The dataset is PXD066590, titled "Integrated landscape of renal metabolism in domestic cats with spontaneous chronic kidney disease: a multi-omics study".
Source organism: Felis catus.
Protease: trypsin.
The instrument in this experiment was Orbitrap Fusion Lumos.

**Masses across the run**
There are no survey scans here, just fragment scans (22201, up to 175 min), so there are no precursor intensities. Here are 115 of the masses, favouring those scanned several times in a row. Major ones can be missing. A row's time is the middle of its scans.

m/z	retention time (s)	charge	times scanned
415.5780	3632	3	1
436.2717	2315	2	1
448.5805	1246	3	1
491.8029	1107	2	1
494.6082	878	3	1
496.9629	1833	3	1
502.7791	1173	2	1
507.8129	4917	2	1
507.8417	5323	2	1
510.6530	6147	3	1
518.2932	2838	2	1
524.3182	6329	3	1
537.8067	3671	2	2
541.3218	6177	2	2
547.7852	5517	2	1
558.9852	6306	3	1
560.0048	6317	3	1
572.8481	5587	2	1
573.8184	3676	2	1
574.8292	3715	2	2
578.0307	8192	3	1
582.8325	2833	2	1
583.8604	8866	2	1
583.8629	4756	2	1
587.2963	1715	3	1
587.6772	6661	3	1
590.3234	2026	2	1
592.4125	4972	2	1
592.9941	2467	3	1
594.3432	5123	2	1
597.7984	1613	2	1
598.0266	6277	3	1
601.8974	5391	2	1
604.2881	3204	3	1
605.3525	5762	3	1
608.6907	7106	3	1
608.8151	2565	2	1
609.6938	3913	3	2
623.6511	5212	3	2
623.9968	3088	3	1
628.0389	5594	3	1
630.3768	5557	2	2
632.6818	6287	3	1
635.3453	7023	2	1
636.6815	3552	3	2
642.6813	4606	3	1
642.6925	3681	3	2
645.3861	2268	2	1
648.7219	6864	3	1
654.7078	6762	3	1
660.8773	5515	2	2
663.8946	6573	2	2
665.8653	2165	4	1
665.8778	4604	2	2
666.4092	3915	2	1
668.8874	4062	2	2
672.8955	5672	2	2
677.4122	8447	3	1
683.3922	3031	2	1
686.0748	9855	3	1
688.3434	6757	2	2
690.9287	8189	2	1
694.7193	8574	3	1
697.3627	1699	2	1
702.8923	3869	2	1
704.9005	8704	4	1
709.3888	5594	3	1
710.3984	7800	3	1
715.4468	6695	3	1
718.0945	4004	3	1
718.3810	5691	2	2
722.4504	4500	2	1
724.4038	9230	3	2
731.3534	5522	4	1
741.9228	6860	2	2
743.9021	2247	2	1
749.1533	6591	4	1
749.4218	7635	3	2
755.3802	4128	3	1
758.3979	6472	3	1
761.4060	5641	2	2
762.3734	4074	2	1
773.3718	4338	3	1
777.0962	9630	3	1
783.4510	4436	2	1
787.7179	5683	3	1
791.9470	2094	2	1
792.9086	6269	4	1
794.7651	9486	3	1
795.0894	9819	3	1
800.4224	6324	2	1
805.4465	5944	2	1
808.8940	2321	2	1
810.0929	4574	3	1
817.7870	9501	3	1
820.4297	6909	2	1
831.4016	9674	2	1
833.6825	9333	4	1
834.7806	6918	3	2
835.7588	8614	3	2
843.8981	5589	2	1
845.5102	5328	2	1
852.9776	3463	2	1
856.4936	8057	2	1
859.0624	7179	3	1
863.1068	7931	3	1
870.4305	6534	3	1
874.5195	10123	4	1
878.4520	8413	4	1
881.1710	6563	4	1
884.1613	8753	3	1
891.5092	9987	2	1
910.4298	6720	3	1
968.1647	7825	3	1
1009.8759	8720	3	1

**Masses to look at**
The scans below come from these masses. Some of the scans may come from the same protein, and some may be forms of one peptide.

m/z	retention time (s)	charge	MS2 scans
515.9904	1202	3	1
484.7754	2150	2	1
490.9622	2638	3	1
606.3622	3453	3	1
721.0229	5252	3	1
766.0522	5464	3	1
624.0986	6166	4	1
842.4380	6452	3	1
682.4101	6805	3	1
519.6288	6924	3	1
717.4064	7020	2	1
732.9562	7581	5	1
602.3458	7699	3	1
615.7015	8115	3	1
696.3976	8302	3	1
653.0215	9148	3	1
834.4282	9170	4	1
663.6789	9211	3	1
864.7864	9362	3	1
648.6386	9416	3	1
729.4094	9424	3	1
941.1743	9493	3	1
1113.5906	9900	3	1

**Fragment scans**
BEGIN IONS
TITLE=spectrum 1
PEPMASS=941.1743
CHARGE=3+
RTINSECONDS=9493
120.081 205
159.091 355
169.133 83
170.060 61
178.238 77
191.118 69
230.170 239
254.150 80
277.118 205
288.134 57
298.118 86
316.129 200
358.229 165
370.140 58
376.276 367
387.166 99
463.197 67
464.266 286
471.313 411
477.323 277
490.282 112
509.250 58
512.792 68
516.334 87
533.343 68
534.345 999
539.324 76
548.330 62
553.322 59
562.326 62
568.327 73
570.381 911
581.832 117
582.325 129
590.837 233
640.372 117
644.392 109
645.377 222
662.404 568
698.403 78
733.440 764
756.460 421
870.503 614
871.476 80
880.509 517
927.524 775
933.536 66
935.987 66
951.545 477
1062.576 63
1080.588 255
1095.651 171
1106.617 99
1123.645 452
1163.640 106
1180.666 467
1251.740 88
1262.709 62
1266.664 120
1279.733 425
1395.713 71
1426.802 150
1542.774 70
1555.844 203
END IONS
Suggested sequence: [TMT6plex]-QIVWNGPVGVFEWEAFAQGTK[TMT6plex] (confidence 0.99)
Source protein: Phosphoglycerate kinase (PGK1, A0ABI7VS79)
Assigned peaks: 120.081 -> imm(F) | 159.091 -> imm(W) | 230.170 -> whole tag | 254.150 -> internal-GPV | 277.118 -> internal-FE | 288.134 -> internal-EW-CO | 298.118 -> internal-EW-H2O | 316.129 -> internal-EW | 358.229 -> b1 | 376.276 -> y1 | 387.166 -> internal-WEA | 463.197 -> internal-FEW | 471.313 -> b2 | 477.323 -> y2 | 516.334 -> y3-H2O | 534.345 -> y3 | 570.381 -> b3 | 644.392 -> y4-H2O | 645.377 -> y4-NH3 | 662.404 -> y4 | 733.440 -> y5 | 756.460 -> b4 | 870.503 -> b5 | 880.509 -> y6 | 927.524 -> b6 | 933.536 -> y7-H2O | 951.545 -> y7 | 1062.576 -> y8-H2O | 1080.588 -> y8 | 1095.651 -> a8 | 1106.617 -> b8-NH3 | 1123.645 -> b8 | 1163.640 -> b9-NH3 | 1180.666 -> b9 | 1251.740 -> a10 | 1262.709 -> b10-NH3 | 1266.664 -> y9 | 1279.733 -> b10 | 1395.713 -> y10 | 1426.802 -> b11 | 1542.774 -> y11 | 1555.844 -> b12

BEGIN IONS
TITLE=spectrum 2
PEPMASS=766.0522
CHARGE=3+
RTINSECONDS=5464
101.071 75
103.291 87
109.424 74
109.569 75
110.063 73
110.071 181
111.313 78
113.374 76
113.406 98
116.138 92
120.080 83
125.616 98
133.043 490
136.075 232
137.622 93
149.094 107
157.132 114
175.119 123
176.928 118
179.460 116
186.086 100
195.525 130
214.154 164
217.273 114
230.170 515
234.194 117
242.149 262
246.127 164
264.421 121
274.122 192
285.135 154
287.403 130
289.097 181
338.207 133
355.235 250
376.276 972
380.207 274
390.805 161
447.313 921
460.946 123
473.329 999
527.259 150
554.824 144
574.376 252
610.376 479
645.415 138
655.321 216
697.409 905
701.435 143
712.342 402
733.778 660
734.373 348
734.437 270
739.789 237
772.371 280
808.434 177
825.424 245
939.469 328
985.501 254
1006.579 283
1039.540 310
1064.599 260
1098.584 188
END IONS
Suggested sequence: HFIEQGINVC[Carbamidomethyl]LC[Carbamidomethyl]QSYAK[TMT6plex] (confidence 0.99)
Source protein: Aspartate aminotransferase (GOT2, A0ABI7W0V2)
Assigned peaks: 101.071 -> imm(Q) | 110.071 -> imm(H) | 120.080 -> imm(F) | 133.043 -> imm(C(cam)) | 136.075 -> imm(Y) | 186.086 -> internal-QG | 230.170 -> whole tag | 246.127 -> internal-C[Carbamidomethyl]L-CO | 274.122 -> internal-C[Carbamidomethyl]L | 285.135 -> b2 | 289.097 -> internal-C[Carbamidomethyl]Q | 376.276 -> y1 | 380.207 -> b3-H2O | 447.313 -> y2 | 527.259 -> b4 | 610.376 -> y3 | 655.321 -> b5 | 697.409 -> y4 | 712.342 -> b6 | 808.434 -> y5-NH3 | 825.424 -> b7 | 939.469 -> b8 | 985.501 -> y6 | 1098.584 -> y7

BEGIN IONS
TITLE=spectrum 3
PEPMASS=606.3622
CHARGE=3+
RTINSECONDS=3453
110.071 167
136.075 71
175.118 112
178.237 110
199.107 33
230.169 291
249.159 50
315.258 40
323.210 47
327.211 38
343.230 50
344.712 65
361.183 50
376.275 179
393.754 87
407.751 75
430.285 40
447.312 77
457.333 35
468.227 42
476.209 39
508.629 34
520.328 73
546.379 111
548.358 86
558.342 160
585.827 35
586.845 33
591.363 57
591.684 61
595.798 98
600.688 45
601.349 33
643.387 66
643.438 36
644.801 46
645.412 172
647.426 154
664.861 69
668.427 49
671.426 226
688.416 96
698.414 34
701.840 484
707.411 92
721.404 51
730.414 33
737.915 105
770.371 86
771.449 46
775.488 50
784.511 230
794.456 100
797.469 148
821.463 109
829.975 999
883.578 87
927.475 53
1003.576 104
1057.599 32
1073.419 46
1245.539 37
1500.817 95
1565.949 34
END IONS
Suggested sequence: [TMT6plex]-ISVREPMQTGIK[TMT6plex] (confidence 0.99)
Source protein: ATP synthase subunit alpha (ATP5F1A, A0ABI7YD11)
Assigned peaks: 230.169 -> whole tag | 315.258 -> a1 | 343.230 -> b4++ | 376.275 -> y1 | 407.751 -> b5++ | 430.285 -> b2 | 546.379 -> y3 | 585.827 -> b8++ | 600.688 -> prec-NH3+++ | 647.426 -> y4 | 664.861 -> b10++ | 668.427 -> b4-NH3 | 721.404 -> b11++ | 737.915 -> y11++ | 775.488 -> y5 | 797.469 -> b5-NH3 | 1003.576 -> y7

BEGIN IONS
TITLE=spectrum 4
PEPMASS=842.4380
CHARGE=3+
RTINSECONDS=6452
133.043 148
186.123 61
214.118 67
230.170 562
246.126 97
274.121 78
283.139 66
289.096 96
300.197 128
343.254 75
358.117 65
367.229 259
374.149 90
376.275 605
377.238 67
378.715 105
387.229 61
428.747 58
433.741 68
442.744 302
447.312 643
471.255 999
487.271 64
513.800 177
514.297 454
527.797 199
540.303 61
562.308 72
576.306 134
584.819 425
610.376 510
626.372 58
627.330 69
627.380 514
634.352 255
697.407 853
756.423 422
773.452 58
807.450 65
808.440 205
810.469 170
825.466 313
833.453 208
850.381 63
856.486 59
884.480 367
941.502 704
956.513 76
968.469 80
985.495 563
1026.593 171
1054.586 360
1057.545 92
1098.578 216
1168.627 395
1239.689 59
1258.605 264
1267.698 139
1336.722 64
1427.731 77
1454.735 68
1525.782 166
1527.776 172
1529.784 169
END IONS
Relative to scan 2, the neutral mass is about 229.16 Da heavier. The peaks in common include that scan's y1, y2, y3, y4, y6 and y7. Shifted by that mass: scan 2's b2 to 514.297, b4 to 756.423, b5 to 884.480, b6 to 941.502, b7 to 1054.586.
Suggested sequence: [TMT6plex]-HFIEQGINVC[Carbamidomethyl]LC[Carbamidomethyl]QSYAK[TMT6plex] (confidence 0.99)
Source protein: Aspartate aminotransferase (GOT2, A0ABI7W0V2)
Assigned peaks: 133.043 -> imm(C(cam)) | 186.123 -> internal-NV-CO | 214.118 -> internal-NV | 230.170 -> whole tag | 246.126 -> internal-C[Carbamidomethyl]L-CO | 274.121 -> internal-C[Carbamidomethyl]L | 289.096 -> internal-C[Carbamidomethyl]Q | 367.229 -> b1 | 374.149 -> internal-NVC[Carbamidomethyl] | 376.275 -> y1 | 378.715 -> b4++ | 433.741 -> b5-H2O++ | 442.744 -> b5++ | 447.312 -> y2 | 471.255 -> b6++ | 514.297 -> b2 | 527.797 -> b7++ | 576.306 -> b8-NH3++ | 584.819 -> b8++ | 610.376 -> y3 | 627.380 -> b3 | 634.352 -> b9++ | 697.407 -> y4 | 756.423 -> b4 | 807.450 -> y5-H2O | 808.440 -> y5-NH3 | 825.466 -> y5 | 856.486 -> a5 | 884.480 -> b5 | 941.502 -> b6 | 968.469 -> y6-NH3 | 985.495 -> y6 | 1026.593 -> a7 | 1054.586 -> b7 | 1098.578 -> y7 | 1168.627 -> b8 | 1258.605 -> y8 | 1267.698 -> b9 | 1427.731 -> b10

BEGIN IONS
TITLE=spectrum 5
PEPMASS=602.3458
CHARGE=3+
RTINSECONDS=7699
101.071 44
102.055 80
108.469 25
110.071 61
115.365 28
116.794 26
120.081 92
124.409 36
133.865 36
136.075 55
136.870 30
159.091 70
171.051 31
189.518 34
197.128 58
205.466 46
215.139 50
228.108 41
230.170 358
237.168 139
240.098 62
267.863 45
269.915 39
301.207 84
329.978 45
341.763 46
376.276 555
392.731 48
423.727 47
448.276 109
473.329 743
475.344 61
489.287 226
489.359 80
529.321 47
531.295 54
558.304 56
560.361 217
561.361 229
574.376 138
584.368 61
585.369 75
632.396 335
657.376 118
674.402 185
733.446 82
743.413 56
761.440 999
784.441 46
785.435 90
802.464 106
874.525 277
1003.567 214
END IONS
Suggested sequence: [TMT6plex]-AFLAELEQNSPK[TMT6plex] (confidence 0.99)
Source protein: Microtubule actin crosslinking factor 1 (MACF1, A0ABI8AGN4)
Assigned peaks: 101.071 -> imm(Q) | 102.055 -> imm(E) | 120.081 -> imm(F) | 230.170 -> whole tag | 237.168 -> y2++ | 301.207 -> b1 | 376.276 -> y1 | 392.731 -> y5-H2O++ | 448.276 -> b2 | 473.329 -> y2 | 560.361 -> y3 | 561.361 -> b3 | 632.396 -> b4 | 657.376 -> y4-NH3 | 674.402 -> y4 | 733.446 -> a5 | 761.440 -> b5 | 785.435 -> y5-NH3 | 802.464 -> y5 | 874.525 -> b6 | 1003.567 -> b7

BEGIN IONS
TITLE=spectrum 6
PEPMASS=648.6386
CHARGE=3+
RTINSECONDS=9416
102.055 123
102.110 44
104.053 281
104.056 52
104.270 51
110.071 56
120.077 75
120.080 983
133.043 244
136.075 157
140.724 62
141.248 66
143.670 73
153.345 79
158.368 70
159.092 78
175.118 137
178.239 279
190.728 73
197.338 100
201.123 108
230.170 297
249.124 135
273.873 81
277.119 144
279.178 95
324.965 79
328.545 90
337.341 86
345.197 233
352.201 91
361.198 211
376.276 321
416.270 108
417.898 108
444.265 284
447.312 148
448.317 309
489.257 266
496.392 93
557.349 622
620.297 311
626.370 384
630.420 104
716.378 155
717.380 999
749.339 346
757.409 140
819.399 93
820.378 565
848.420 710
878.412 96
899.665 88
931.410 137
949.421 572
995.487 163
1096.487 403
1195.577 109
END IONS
Suggested sequence: [TMT6plex]-DVLC[Carbamidomethyl]MFEAEMQWR (confidence 0.99)
Source protein: NADH dehydrogenase [ubiquinone] 1 beta subcomplex subunit 10 (NDUFB10, A0ABI7WCT0)
Assigned peaks: 102.055 -> imm(E) | 104.053 -> imm(M) | 120.080 -> imm(F) | 133.043 -> imm(C(cam)) | 159.092 -> imm(W) | 175.118 -> y1 | 230.170 -> whole tag | 249.124 -> internal-FE-CO | 277.119 -> internal-FE | 345.197 -> b1 | 361.198 -> y2 | 416.270 -> a2 | 444.265 -> b2 | 489.257 -> y3 | 557.349 -> b3 | 620.297 -> y4 | 717.380 -> b4 | 749.339 -> y5 | 820.378 -> y6 | 848.420 -> b5 | 931.410 -> y7-H2O | 949.421 -> y7 | 995.487 -> b6 | 1096.487 -> y8 | 1195.577 -> b8

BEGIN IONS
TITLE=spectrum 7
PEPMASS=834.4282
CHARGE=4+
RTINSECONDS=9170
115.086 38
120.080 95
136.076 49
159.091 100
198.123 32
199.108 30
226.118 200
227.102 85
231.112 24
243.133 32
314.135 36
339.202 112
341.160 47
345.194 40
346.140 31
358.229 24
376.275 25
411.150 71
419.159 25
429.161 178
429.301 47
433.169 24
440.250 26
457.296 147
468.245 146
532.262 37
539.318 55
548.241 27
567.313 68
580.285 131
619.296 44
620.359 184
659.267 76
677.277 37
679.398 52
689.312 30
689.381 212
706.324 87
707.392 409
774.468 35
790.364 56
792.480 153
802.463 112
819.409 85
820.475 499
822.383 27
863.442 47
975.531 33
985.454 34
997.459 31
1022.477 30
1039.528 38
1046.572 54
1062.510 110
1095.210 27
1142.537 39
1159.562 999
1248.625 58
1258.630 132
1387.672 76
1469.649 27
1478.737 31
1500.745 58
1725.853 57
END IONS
Suggested sequence: [TMT6plex]-AGVYSLPESDFTLPQLEVPGWLSSGHYR (confidence 0.99)
Source protein: MD-2-related lipid-recognition domain-containing protein (GM2A, A0ABI7ZVF6)
Assigned peaks: 120.080 -> imm(F) | 136.076 -> imm(Y) | 159.091 -> imm(W) | 198.123 -> internal-PQ-CO | 199.108 -> internal-PE-CO | 226.118 -> internal-PQ | 227.102 -> internal-PE | 243.133 -> internal-LE | 314.135 -> internal-PES | 339.202 -> internal-LPQ | 341.160 -> internal-PGW | 358.229 -> b2 | 429.161 -> internal-PESD | 429.301 -> a3 | 440.250 -> internal-TLPQ | 457.296 -> b3 | 468.245 -> internal-PQLE | 532.262 -> y4 | 567.313 -> internal-PQLEV | 580.285 -> y10++ | 619.296 -> y5 | 620.359 -> b4 | 677.277 -> internal-PESDFT | 679.398 -> a5 | 689.381 -> b5-H2O | 706.324 -> y6 | 707.392 -> b5 | 792.480 -> a6 | 802.463 -> b6-H2O | 819.409 -> y7 | 820.475 -> b6 | 863.442 -> y15++ | 1046.572 -> b8 | 1062.510 -> y9 | 1142.537 -> y10-NH3 | 1159.562 -> y10 | 1248.625 -> b10 | 1258.630 -> y11 | 1387.672 -> y12 | 1478.737 -> b12-H2O | 1500.745 -> y13 | 1725.853 -> y15

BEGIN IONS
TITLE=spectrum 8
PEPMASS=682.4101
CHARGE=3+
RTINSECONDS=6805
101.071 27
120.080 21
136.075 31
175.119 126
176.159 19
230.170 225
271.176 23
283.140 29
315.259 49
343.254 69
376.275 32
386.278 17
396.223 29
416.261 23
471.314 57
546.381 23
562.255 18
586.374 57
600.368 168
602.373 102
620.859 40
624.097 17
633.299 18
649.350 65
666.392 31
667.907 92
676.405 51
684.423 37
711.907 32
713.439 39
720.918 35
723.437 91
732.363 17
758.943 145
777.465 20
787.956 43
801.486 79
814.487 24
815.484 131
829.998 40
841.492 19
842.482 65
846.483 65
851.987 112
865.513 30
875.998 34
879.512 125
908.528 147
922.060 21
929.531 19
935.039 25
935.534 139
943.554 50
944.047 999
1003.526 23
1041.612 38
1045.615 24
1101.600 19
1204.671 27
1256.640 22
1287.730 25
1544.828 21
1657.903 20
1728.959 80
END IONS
Suggested sequence: [TMT6plex]-LQELEK[TMT6plex]YPGIQIR (confidence 0.99)
Source protein: Dehydrogenase/reductase SDR family member 6 (BDH2, A0ABI8A0G2)
Assigned peaks: 101.071 -> imm(Q) | 136.075 -> imm(Y) | 175.119 -> y1 | 230.170 -> whole tag | 271.176 -> y2-NH3 | 315.259 -> a1 | 343.254 -> b1 | 396.223 -> internal-PGIQ | 416.261 -> y3 | 471.314 -> b2 | 600.368 -> b6++ | 602.373 -> y8++ | 666.392 -> y6-NH3 | 676.405 -> prec-H2O+++ | 713.439 -> b4 | 723.437 -> y10++ | 758.943 -> b9++ | 787.956 -> y11++ | 814.487 -> a5 | 815.484 -> b10++ | 842.482 -> b5 | 846.483 -> y7 | 851.987 -> y12++ | 879.512 -> b11++

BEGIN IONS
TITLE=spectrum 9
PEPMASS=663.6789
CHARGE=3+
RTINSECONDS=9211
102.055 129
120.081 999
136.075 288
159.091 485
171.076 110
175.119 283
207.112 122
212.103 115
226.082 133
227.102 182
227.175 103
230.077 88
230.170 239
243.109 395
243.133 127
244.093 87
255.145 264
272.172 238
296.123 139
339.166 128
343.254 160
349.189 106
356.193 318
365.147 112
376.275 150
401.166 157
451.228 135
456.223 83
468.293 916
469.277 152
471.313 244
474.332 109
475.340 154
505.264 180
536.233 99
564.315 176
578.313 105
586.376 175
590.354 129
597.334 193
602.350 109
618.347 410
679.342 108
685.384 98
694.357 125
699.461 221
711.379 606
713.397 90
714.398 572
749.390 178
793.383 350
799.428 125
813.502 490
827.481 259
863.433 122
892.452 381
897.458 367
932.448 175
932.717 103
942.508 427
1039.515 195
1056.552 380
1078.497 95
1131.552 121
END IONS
Suggested sequence: NQLLLEFSFWNEPVPR (confidence 0.99)
Source protein: NIPSNAP domain-containing protein (NIPSNAP2, A0ABI7XNY6)
Assigned peaks: 102.055 -> imm(E) | 120.081 -> imm(F) | 159.091 -> imm(W) | 175.119 -> y1 | 226.082 -> b2-NH3 | 243.109 -> b2 | 255.145 -> y2-NH3 | 272.172 -> y2 | 339.166 -> b3-NH3 | 356.193 -> b3 | 468.293 -> y4 | 469.277 -> b4 | 597.334 -> y5 | 694.357 -> y6-NH3 | 711.379 -> y6 | 897.458 -> y7 | 1131.552 -> y9

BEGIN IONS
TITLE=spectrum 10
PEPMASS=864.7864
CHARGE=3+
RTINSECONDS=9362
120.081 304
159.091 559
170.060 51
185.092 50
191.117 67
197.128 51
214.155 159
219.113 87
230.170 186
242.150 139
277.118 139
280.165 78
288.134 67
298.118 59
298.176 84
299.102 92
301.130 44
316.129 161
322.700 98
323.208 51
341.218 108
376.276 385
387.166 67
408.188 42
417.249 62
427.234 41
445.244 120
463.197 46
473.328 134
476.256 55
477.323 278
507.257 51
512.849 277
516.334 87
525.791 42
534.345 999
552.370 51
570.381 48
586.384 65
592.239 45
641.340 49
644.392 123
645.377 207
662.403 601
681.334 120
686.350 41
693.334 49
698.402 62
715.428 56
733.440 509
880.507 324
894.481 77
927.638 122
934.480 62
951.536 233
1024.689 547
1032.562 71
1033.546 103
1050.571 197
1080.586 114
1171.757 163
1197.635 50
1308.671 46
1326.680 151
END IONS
Relative to scan 1, the neutral mass is about 229.16 Da lighter. The peaks in common include that scan's y1, y2, y3, y4, y5, y6, y7 and y8. Moved by the same mass: scan 1's b2 to 242.150, b3 to 341.218, b5 to 641.340, b8 to 894.481, b10 to 1050.571.
Suggested sequence: QIVWNGPVGVFEWEAFAQGTK[TMT6plex] (confidence 0.99)
Source protein: Phosphoglycerate kinase (PGK1, A0ABI7VS79)
Assigned peaks: 120.081 -> imm(F) | 159.091 -> imm(W) | 191.117 -> internal-AF-CO | 197.128 -> internal-PV | 214.155 -> a2 | 219.113 -> internal-AF | 230.170 -> whole tag | 242.150 -> b2 | 277.118 -> internal-FE | 288.134 -> internal-EW-CO | 298.118 -> internal-EW-H2O | 301.130 -> internal-WN | 316.129 -> internal-EW | 322.700 -> y4-H2O++ | 323.208 -> b3-H2O | 341.218 -> b3 | 376.276 -> y1 | 387.166 -> internal-WEA | 463.197 -> internal-FEW | 477.323 -> y2 | 516.334 -> y3-H2O | 534.345 -> y3 | 592.239 -> internal-FEWE | 641.340 -> b5 | 644.392 -> y4-H2O | 645.377 -> y4-NH3 | 662.403 -> y4 | 681.334 -> b6-NH3 | 715.428 -> y5-H2O | 733.440 -> y5 | 880.507 -> y6 | 894.481 -> b8 | 934.480 -> b9-NH3 | 951.536 -> y7 | 1032.562 -> b10-H2O | 1050.571 -> b10 | 1080.586 -> y8 | 1197.635 -> b11 | 1308.671 -> b12-H2O | 1326.680 -> b12

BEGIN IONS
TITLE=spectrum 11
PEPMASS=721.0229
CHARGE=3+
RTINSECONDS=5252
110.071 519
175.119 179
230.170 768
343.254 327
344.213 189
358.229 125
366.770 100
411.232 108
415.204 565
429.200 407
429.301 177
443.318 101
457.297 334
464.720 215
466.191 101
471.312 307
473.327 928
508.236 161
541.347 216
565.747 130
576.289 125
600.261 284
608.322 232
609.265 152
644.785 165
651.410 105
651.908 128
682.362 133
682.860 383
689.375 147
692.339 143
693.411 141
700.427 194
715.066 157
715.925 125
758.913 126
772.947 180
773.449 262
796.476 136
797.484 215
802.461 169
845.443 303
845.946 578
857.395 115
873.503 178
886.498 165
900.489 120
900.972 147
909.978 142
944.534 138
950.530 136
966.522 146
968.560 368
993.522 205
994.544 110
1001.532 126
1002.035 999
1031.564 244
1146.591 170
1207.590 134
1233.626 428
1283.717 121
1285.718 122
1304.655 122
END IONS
Suggested sequence: [TMT6plex]-IC[Carbamidomethyl]GC[Carbamidomethyl]HASDSAALLQC[Carbamidomethyl]LR (confidence 0.99)
Source protein: Carboxylesterase 5A (CES5A, Q8I034)
Assigned peaks: 110.071 -> imm(H) | 175.119 -> y1 | 230.170 -> whole tag | 343.254 -> b1 | 429.200 -> b5++ | 464.720 -> b6++ | 508.236 -> b7++ | 565.747 -> b8++ | 576.289 -> y4 | 600.261 -> b9-H2O++ | 609.265 -> b9++ | 644.785 -> b10++ | 689.375 -> y5 | 802.461 -> y6 | 857.395 -> b5 | 873.503 -> y7 | 944.534 -> y8 | 1031.564 -> y9 | 1146.591 -> y10 | 1233.626 -> y11 | 1304.655 -> y12

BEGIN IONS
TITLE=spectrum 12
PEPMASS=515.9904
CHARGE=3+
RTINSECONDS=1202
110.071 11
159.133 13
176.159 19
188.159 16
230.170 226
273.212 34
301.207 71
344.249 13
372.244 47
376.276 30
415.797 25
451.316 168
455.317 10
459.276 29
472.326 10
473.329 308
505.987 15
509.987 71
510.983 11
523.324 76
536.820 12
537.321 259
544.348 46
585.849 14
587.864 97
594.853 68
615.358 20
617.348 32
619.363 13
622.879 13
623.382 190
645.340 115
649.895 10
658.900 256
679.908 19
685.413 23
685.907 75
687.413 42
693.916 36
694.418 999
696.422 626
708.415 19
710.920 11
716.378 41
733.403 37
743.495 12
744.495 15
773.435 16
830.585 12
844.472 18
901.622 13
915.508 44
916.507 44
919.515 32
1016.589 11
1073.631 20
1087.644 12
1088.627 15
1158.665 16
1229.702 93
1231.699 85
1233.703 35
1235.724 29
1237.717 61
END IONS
Suggested sequence: [TMT6plex]-AASGEAK[TMT6plex]PK[TMT6plex] (confidence 0.99)
Source protein: H15 domain-containing protein (H1-3, A0ABI7Y5R8)
Assigned peaks: 230.170 -> whole tag | 273.212 -> a1 | 301.207 -> b1 | 344.249 -> a2 | 372.244 -> b2 | 376.276 -> y1 | 415.797 -> y3++ | 451.316 -> y4++ | 455.317 -> y2-H2O | 459.276 -> b3 | 473.329 -> y2 | 509.987 -> prec-H2O+++ | 537.321 -> b7++ | 544.348 -> y6++ | 585.849 -> b8++ | 587.864 -> y7++ | 617.348 -> a5 | 623.382 -> y8++ | 645.340 -> b5 | 716.378 -> b6 | 830.585 -> y3 | 901.622 -> y4 | 1073.631 -> b7

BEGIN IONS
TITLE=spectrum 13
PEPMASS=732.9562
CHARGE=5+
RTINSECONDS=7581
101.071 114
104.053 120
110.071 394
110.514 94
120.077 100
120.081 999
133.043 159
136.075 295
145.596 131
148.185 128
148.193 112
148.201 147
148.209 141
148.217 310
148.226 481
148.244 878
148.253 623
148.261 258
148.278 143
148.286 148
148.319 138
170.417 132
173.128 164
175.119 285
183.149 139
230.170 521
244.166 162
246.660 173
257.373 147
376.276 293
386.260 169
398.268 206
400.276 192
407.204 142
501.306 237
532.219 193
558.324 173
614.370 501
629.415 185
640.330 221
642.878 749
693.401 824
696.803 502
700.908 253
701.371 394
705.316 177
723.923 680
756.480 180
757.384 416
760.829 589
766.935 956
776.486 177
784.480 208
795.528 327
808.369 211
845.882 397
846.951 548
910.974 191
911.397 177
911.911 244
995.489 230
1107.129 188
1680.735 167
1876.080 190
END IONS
Suggested sequence: EGSSHNWQHITDQIGMFC[Carbamidomethyl]FTGLK[TMT6plex]PEQVER (confidence 0.90)
Source protein: Aspartate aminotransferase (GOT2, A0ABI7W0V2)
Assigned peaks: 101.071 -> imm(Q) | 104.053 -> imm(M) | 110.071 -> imm(H) | 120.081 -> imm(F) | 133.043 -> imm(C(cam)) | 175.119 -> y1 | 230.170 -> whole tag | 532.219 -> b9++ | 614.370 -> y8++ | 629.415 -> internal-TGLK[TMT6plex] | 642.878 -> y9++ | 693.401 -> y10++ | 696.803 -> b12++ | 757.384 -> y6 | 760.829 -> b13++ | 766.935 -> y11++ | 808.369 -> b14-H2O++ | 845.882 -> b15++ | 846.951 -> y12++ | 911.397 -> b16++

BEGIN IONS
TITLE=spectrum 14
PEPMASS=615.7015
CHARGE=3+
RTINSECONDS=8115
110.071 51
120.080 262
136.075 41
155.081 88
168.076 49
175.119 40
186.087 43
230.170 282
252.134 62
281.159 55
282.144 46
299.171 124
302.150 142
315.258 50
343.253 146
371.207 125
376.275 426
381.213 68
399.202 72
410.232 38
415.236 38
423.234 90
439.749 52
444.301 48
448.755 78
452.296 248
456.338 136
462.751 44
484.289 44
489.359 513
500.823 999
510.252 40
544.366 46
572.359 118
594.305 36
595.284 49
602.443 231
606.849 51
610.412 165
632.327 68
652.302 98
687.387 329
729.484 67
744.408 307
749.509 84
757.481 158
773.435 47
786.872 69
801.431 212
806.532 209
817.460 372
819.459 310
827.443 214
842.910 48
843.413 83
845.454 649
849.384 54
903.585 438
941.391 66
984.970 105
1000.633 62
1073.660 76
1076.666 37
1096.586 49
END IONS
Suggested sequence: [TMT6plex]-LTGADGTPPGFLLK[TMT6plex] (confidence 0.99)
Source protein: Solute carrier family 25 member 11 (SLC25A11, A0ABI7ZSS2)
Assigned peaks: 120.080 -> imm(F) | 155.081 -> internal-PG | 230.170 -> whole tag | 252.134 -> internal-PPG | 302.150 -> internal-PGF | 315.258 -> a1 | 343.253 -> b1 | 376.275 -> y1 | 399.202 -> internal-PPGF | 415.236 -> internal-PGFL | 444.301 -> b2 | 452.296 -> y6++ | 489.359 -> y2 | 500.823 -> y7++ | 544.366 -> a4 | 572.359 -> b4 | 602.443 -> y3 | 687.387 -> b5 | 744.408 -> b6 | 749.509 -> y4 | 806.532 -> y5 | 817.460 -> a7 | 827.443 -> b7-H2O | 845.454 -> b7 | 903.585 -> y6 | 1000.633 -> y7 | 1096.586 -> b10

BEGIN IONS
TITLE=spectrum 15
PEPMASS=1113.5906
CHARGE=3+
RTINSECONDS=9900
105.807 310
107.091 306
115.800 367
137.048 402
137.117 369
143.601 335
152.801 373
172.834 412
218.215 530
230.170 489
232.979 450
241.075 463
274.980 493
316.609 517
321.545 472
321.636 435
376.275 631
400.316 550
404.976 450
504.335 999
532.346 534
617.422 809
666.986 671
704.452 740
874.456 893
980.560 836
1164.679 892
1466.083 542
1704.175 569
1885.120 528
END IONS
Suggested sequence: [TMT6plex]-SPIMADFSSQIRSN[Deamidated]PELAALFESIQK[TMT6plex] (confidence 0.40) / [TMT6plex]-SPIMADFSSQ[Deamidated]IRSNPELAALFESIQK[TMT6plex] (confidence 0.15) / [TMT6plex]-SPIMADFSSQIRSNPELAALFESIQK[TMT6plex] picked at isotope +1 (confidence 0.05)
A deamidated peptide is hard to tell from a heavier isotope of the unmodified one.
Source protein: a variant or close relative of TATA-binding protein interacting (TIP20) domain-containing protein (CAND1, A0ABI7XIP5), if the peptide is right
Assigned peaks (top candidate): 230.170 -> whole tag | 376.275 -> y1 | 504.335 -> y2 | 617.422 -> y3 | 704.452 -> y4 | 980.560 -> y6 | 1164.679 -> y8

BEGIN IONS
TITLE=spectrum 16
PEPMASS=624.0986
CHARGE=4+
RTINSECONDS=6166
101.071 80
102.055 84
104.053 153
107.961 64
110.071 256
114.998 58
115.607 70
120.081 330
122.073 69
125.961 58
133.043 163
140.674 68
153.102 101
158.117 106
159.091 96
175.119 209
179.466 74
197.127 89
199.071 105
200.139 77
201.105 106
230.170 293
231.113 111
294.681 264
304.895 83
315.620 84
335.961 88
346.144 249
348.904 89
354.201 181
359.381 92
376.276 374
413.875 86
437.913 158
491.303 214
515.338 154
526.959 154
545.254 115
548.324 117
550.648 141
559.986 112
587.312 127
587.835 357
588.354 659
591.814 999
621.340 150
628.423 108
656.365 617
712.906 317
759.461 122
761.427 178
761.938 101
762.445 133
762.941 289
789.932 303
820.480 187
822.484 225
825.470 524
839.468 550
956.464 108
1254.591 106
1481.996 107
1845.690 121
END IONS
Suggested sequence: [TMT6plex]-SVVLMSHLGRPDGVPMPDK[TMT6plex] (confidence 0.99)
Source protein: Phosphoglycerate kinase (PGK1, A0ABI7VS79)
Assigned peaks: 104.053 -> imm(M) | 110.071 -> imm(H) | 230.170 -> whole tag | 294.681 -> y3++ | 376.276 -> y1 | 491.303 -> y2 | 515.338 -> b3 | 526.959 -> b13+++ | 559.986 -> b14+++ | 588.354 -> y3 | 628.423 -> b4 | 759.461 -> b5 | 761.427 -> b12++ | 789.932 -> b13++ | 839.468 -> b14++

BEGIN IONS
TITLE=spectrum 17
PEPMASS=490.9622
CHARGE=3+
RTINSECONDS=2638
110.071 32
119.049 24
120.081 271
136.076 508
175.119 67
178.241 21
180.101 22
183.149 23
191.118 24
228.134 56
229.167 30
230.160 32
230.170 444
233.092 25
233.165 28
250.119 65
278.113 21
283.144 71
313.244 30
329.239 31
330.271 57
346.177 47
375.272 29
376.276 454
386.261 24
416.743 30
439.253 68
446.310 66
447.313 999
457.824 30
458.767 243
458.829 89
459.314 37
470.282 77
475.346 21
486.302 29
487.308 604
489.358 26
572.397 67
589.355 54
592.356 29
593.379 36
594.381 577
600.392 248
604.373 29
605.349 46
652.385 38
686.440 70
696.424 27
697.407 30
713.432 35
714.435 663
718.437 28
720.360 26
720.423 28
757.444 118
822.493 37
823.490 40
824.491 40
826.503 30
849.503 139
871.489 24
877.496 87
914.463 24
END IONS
Suggested sequence: K[TMT6plex]ELNYFAK[TMT6plex] (confidence 0.80) / [TMT6plex]-KELNYFAK[TMT6plex] (confidence 0.10)
The site of the modification is ambiguous.
Source protein: Phosphoglycerate kinase (PGK1, A0ABI7VS79)
Assigned peaks (top candidate): 120.081 -> imm(F) | 136.076 -> imm(Y) | 228.134 -> internal-LN | 230.170 -> whole tag | 250.119 -> internal-NY-CO | 278.113 -> internal-NY | 330.271 -> a1 | 376.276 -> y1 | 439.253 -> b5++ | 447.313 -> y2 | 459.314 -> a2 | 470.282 -> b2-NH3 | 487.308 -> b2 | 572.397 -> a3 | 594.381 -> y3 | 600.392 -> b3 | 686.440 -> a4 | 696.424 -> b4-H2O | 697.407 -> b4-NH3 | 714.435 -> b4 | 757.444 -> y4 | 849.503 -> a5 | 871.489 -> y5 | 877.496 -> b5

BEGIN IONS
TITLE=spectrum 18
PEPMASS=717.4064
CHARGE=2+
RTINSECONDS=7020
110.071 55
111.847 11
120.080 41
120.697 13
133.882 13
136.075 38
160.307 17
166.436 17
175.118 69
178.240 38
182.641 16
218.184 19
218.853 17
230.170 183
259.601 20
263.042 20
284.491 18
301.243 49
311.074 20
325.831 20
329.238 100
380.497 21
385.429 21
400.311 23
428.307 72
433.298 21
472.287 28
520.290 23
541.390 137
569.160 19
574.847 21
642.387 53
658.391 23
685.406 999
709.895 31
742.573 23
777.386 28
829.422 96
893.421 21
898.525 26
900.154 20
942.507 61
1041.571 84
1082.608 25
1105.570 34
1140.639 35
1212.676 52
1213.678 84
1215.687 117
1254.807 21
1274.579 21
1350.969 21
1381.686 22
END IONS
Suggested sequence: [TMT6plex]-VVLPMEM[Oxidation]TIR (confidence 0.50) / [TMT6plex]-VVLPM[Oxidation]EMTIR (confidence 0.50)
The site of the modification is ambiguous.
Source protein: Cytochrome c oxidase subunit 2 (MT-CO2, P48890)
Assigned peaks (top candidate): 175.118 -> y1 | 230.170 -> whole tag | 301.243 -> a1 | 329.238 -> b1 | 400.311 -> a2 | 428.307 -> b2 | 472.287 -> y4-CH4SO | 541.390 -> b3 | 685.406 -> prec-CH4SO++ | 829.422 -> y7-CH4SO | 893.421 -> y7 | 898.525 -> b6 | 942.507 -> y8-CH4SO | 1041.571 -> y9-CH4SO | 1082.608 -> b8-CH4SO | 1105.570 -> y9

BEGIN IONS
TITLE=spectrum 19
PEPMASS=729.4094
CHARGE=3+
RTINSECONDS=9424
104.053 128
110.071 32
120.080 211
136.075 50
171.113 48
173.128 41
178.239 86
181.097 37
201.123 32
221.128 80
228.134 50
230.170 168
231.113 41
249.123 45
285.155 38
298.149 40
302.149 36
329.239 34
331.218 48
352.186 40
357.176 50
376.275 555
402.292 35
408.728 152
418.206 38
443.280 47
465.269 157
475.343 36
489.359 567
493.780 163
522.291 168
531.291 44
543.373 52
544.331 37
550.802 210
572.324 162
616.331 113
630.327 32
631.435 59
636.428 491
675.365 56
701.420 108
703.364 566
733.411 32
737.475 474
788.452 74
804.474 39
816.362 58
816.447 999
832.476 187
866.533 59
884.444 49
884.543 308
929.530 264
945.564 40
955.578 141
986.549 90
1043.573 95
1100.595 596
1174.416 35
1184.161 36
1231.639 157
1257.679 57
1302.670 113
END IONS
Suggested sequence: [TMT6plex]-VNEMIIGGGMAFTFLK[TMT6plex] (confidence 0.99)
Source protein: Phosphoglycerate kinase (PGK1, A0ABI7VS79)
Assigned peaks: 104.053 -> imm(M) | 120.080 -> imm(F) | 171.113 -> internal-IG | 221.128 -> internal-FT-CO | 228.134 -> internal-IGG | 230.170 -> whole tag | 231.113 -> internal-FT-H2O | 249.123 -> internal-FT | 285.155 -> internal-IGGG | 329.239 -> b1 | 376.275 -> y1 | 443.280 -> b2 | 489.359 -> y2 | 544.331 -> a3 | 572.324 -> b3 | 636.428 -> y3 | 675.365 -> a4 | 703.364 -> b4 | 737.475 -> y4 | 788.452 -> a5 | 816.447 -> b5 | 866.533 -> y5-H2O | 884.543 -> y5 | 929.530 -> b6 | 955.578 -> y6 | 986.549 -> b7 | 1043.573 -> b8 | 1100.595 -> b9 | 1231.639 -> b10 | 1257.679 -> y10 | 1302.670 -> b11

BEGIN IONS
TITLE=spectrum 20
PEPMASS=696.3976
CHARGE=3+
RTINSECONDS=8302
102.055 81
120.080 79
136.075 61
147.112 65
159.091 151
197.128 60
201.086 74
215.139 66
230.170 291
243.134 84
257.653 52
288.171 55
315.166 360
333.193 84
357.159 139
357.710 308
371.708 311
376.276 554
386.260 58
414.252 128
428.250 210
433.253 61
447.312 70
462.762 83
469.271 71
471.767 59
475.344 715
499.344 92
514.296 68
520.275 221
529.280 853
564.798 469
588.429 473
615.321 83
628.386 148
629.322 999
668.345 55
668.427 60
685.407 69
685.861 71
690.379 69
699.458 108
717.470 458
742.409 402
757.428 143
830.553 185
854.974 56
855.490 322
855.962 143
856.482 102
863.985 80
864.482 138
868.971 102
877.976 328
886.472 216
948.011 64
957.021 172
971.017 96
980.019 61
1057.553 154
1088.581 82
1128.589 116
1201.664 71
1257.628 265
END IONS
Suggested sequence: [TMT6plex]-FHDIISDAEIEIVK[TMT6plex] (confidence 0.99)
Source protein: Prolyl 4-hydroxylase subunit alpha-1 (P4HA1, A0ABI7YME2)
Assigned peaks: 102.055 -> imm(E) | 120.080 -> imm(F) | 201.086 -> internal-AE | 215.139 -> internal-EI-CO | 230.170 -> whole tag | 243.134 -> internal-EI | 257.653 -> b2++ | 315.166 -> b3++ | 371.708 -> b4++ | 376.276 -> y1 | 428.250 -> b5++ | 462.762 -> b6-H2O++ | 471.767 -> b6++ | 475.344 -> y2 | 514.296 -> b2 | 520.275 -> b7-H2O++ | 529.280 -> b7++ | 564.798 -> b8++ | 588.429 -> y3 | 629.322 -> b3 | 685.861 -> b10++ | 699.458 -> y4-H2O | 717.470 -> y4 | 742.409 -> b4 | 830.553 -> y5 | 855.490 -> b5 | 1057.553 -> b7 | 1128.589 -> b8 | 1257.628 -> b9

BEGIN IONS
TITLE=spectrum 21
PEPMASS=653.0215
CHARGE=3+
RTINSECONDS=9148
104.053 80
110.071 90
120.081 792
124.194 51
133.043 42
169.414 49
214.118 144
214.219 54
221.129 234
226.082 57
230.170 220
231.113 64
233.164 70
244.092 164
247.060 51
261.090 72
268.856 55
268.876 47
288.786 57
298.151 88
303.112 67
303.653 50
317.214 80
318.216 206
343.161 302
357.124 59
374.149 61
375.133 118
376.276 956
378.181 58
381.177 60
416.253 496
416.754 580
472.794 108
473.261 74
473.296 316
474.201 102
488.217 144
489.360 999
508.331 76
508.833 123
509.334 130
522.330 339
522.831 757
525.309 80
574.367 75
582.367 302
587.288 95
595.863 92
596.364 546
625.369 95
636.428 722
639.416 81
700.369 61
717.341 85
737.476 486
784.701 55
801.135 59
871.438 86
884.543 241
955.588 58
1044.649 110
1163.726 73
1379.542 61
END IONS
Relative to scan 19, the neutral mass is about 229.16 Da lighter. Recurring here: scan 19's y1, y2, y3, y4, y5 and y6. Moved by the same mass: that scan's b2 to 214.118, b3 to 343.161, b4 to 474.201, b5 to 587.288, b6 to 700.369.
Suggested sequence: VNEMIIGGGMAFTFLK[TMT6plex] (confidence 0.99)
Source protein: Phosphoglycerate kinase (PGK1, A0ABI7VS79)
Assigned peaks: 104.053 -> imm(M) | 120.081 -> imm(F) | 214.118 -> b2 | 226.082 -> internal-NE-H2O | 230.170 -> whole tag | 244.092 -> internal-NE | 261.090 -> internal-EM | 303.112 -> internal-GGGM | 343.161 -> b3 | 357.124 -> internal-NEM-H2O | 375.133 -> internal-NEM | 376.276 -> y1 | 474.201 -> b4 | 488.217 -> internal-NEMI | 489.360 -> y2 | 587.288 -> b5 | 636.428 -> y3 | 700.369 -> b6 | 737.476 -> y4 | 871.438 -> b9 | 884.543 -> y5 | 955.588 -> y6

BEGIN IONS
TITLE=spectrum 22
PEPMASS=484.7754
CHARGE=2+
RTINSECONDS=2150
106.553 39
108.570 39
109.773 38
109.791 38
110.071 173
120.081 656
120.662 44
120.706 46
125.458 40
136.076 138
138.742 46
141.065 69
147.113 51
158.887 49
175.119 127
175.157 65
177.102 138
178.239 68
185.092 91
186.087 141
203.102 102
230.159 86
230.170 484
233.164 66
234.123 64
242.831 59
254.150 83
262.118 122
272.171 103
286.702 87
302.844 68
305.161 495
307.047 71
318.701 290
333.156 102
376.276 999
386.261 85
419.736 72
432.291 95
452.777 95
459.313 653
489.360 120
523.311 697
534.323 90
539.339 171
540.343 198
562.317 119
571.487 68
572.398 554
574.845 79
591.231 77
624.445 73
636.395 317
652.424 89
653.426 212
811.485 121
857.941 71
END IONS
Suggested sequence: AGGFLM[Oxidation]K[TMT6plex] (confidence 0.98)
Source protein: Phosphoglycerate kinase (PGK1, A0ABI7VS79)
Assigned peaks: 120.081 -> imm(F) | 186.087 -> b3 | 230.170 -> whole tag | 262.118 -> internal-GGF | 305.161 -> a4 | 333.156 -> b4 | 376.276 -> y1 | 452.777 -> prec-CH4SO++ | 459.313 -> y2-CH4SO | 523.311 -> y2 | 572.398 -> y3-CH4SO | 636.395 -> y3

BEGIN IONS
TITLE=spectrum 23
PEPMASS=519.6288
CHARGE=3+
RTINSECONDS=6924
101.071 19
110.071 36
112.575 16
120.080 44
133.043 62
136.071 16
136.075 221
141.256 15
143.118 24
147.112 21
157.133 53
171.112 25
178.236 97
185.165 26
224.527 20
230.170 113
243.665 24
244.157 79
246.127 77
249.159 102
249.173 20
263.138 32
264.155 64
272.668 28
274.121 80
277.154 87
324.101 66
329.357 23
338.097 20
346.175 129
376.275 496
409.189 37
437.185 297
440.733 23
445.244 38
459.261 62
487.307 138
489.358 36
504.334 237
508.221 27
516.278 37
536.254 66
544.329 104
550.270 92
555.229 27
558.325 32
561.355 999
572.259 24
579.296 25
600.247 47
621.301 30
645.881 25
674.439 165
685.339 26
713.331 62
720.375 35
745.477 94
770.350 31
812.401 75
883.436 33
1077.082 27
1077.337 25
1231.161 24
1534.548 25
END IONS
Suggested sequence: LYC[Carbamidomethyl]IYVAIGQK[TMT6plex] (confidence 0.99)
Source protein: ATP synthase subunit alpha (ATP5F1A, A0ABI7YD11)
Assigned peaks: 101.071 -> imm(Q) | 133.043 -> imm(C(cam)) | 136.075 -> imm(Y) | 143.118 -> internal-VA-CO | 171.112 -> internal-VA | 230.170 -> whole tag | 244.157 -> y2-NH3++ | 246.127 -> internal-C[Carbamidomethyl]I-CO | 249.159 -> a2 | 263.138 -> internal-YV | 272.668 -> y3-NH3++ | 274.121 -> internal-C[Carbamidomethyl]I | 277.154 -> b2 | 324.101 -> internal-YC[Carbamidomethyl] | 376.275 -> y1 | 409.189 -> a3 | 437.185 -> b3 | 487.307 -> y2-NH3 | 504.334 -> y2 | 536.254 -> internal-C[Carbamidomethyl]IYV | 544.329 -> y3-NH3 | 550.270 -> b4 | 561.355 -> y3 | 600.247 -> internal-YC[Carbamidomethyl]IY | 674.439 -> y4 | 685.339 -> a5 | 713.331 -> b5 | 745.477 -> y5 | 812.401 -> b6 | 883.436 -> b7

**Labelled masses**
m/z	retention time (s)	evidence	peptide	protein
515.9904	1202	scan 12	[TMT6plex]-AASGEAK[TMT6plex]PK[TMT6plex]	H1-3
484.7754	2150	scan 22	AGGFLM[Oxidation]K[TMT6plex]	PGK1
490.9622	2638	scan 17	K[TMT6plex]ELNYFAK[TMT6plex] (site uncertain)	PGK1
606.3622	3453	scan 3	[TMT6plex]-ISVREPMQTGIK[TMT6plex]	ATP5F1A
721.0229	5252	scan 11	[TMT6plex]-IC[Carbamidomethyl]GC[Carbamidomethyl]HASDSAALLQC[Carbamidomethyl]LR	CES5A
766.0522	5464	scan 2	HFIEQGINVC[Carbamidomethyl]LC[Carbamidomethyl]QSYAK[TMT6plex]	GOT2
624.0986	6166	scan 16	[TMT6plex]-SVVLMSHLGRPDGVPMPDK[TMT6plex]	PGK1
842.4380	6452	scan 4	[TMT6plex]-HFIEQGINVC[Carbamidomethyl]LC[Carbamidomethyl]QSYAK[TMT6plex]	GOT2
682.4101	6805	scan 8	[TMT6plex]-LQELEK[TMT6plex]YPGIQIR	BDH2
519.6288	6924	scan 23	LYC[Carbamidomethyl]IYVAIGQK[TMT6plex]	ATP5F1A
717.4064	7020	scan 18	[TMT6plex]-VVLPMEM[Oxidation]TIR (site uncertain)	MT-CO2
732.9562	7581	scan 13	EGSSHNWQHITDQIGMFC[Carbamidomethyl]FTGLK[TMT6plex]PEQVER	GOT2
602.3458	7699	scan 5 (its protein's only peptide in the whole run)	[TMT6plex]-AFLAELEQNSPK[TMT6plex]	MACF1 (rests on one peptide)
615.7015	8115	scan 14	[TMT6plex]-LTGADGTPPGFLLK[TMT6plex]	SLC25A11
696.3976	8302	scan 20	[TMT6plex]-FHDIISDAEIEIVK[TMT6plex]	P4HA1
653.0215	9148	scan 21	VNEMIIGGGMAFTFLK[TMT6plex]	PGK1
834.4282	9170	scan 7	[TMT6plex]-AGVYSLPESDFTLPQLEVPGWLSSGHYR	GM2A
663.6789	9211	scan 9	NQLLLEFSFWNEPVPR	NIPSNAP2
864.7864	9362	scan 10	QIVWNGPVGVFEWEAFAQGTK[TMT6plex]	PGK1
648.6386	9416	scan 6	[TMT6plex]-DVLC[Carbamidomethyl]MFEAEMQWR	NDUFB10
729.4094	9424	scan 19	[TMT6plex]-VNEMIIGGGMAFTFLK[TMT6plex]	PGK1
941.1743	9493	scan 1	[TMT6plex]-QIVWNGPVGVFEWEAFAQGTK[TMT6plex]	PGK1
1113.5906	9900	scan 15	[TMT6plex]-SPIMADFSSQIRSN[Deamidated]PELAALFESIQK[TMT6plex] (only a guess)	a variant or close relative of CAND1, if the peptide is right

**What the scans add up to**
- Scans 1, 10, 16, 17, 19, 21 and 22: 5 peptides of Phosphoglycerate kinase (PGK1, A0ABI7VS79). These scans cover residues 57-75, 185-199, 231-246 and 333-353 of its 417 residues.
- Scans 2, 4 and 13: 2 peptides of Aspartate aminotransferase (GOT2, A0ABI7W0V2). These scans cover residues 220-236 and 322-350 of its 387 residues.
- Scans 3 and 23: 2 peptides of ATP synthase subunit alpha (ATP5F1A, A0ABI7YD11). These scans cover residues 183-194 and 242-252 of its 553 residues.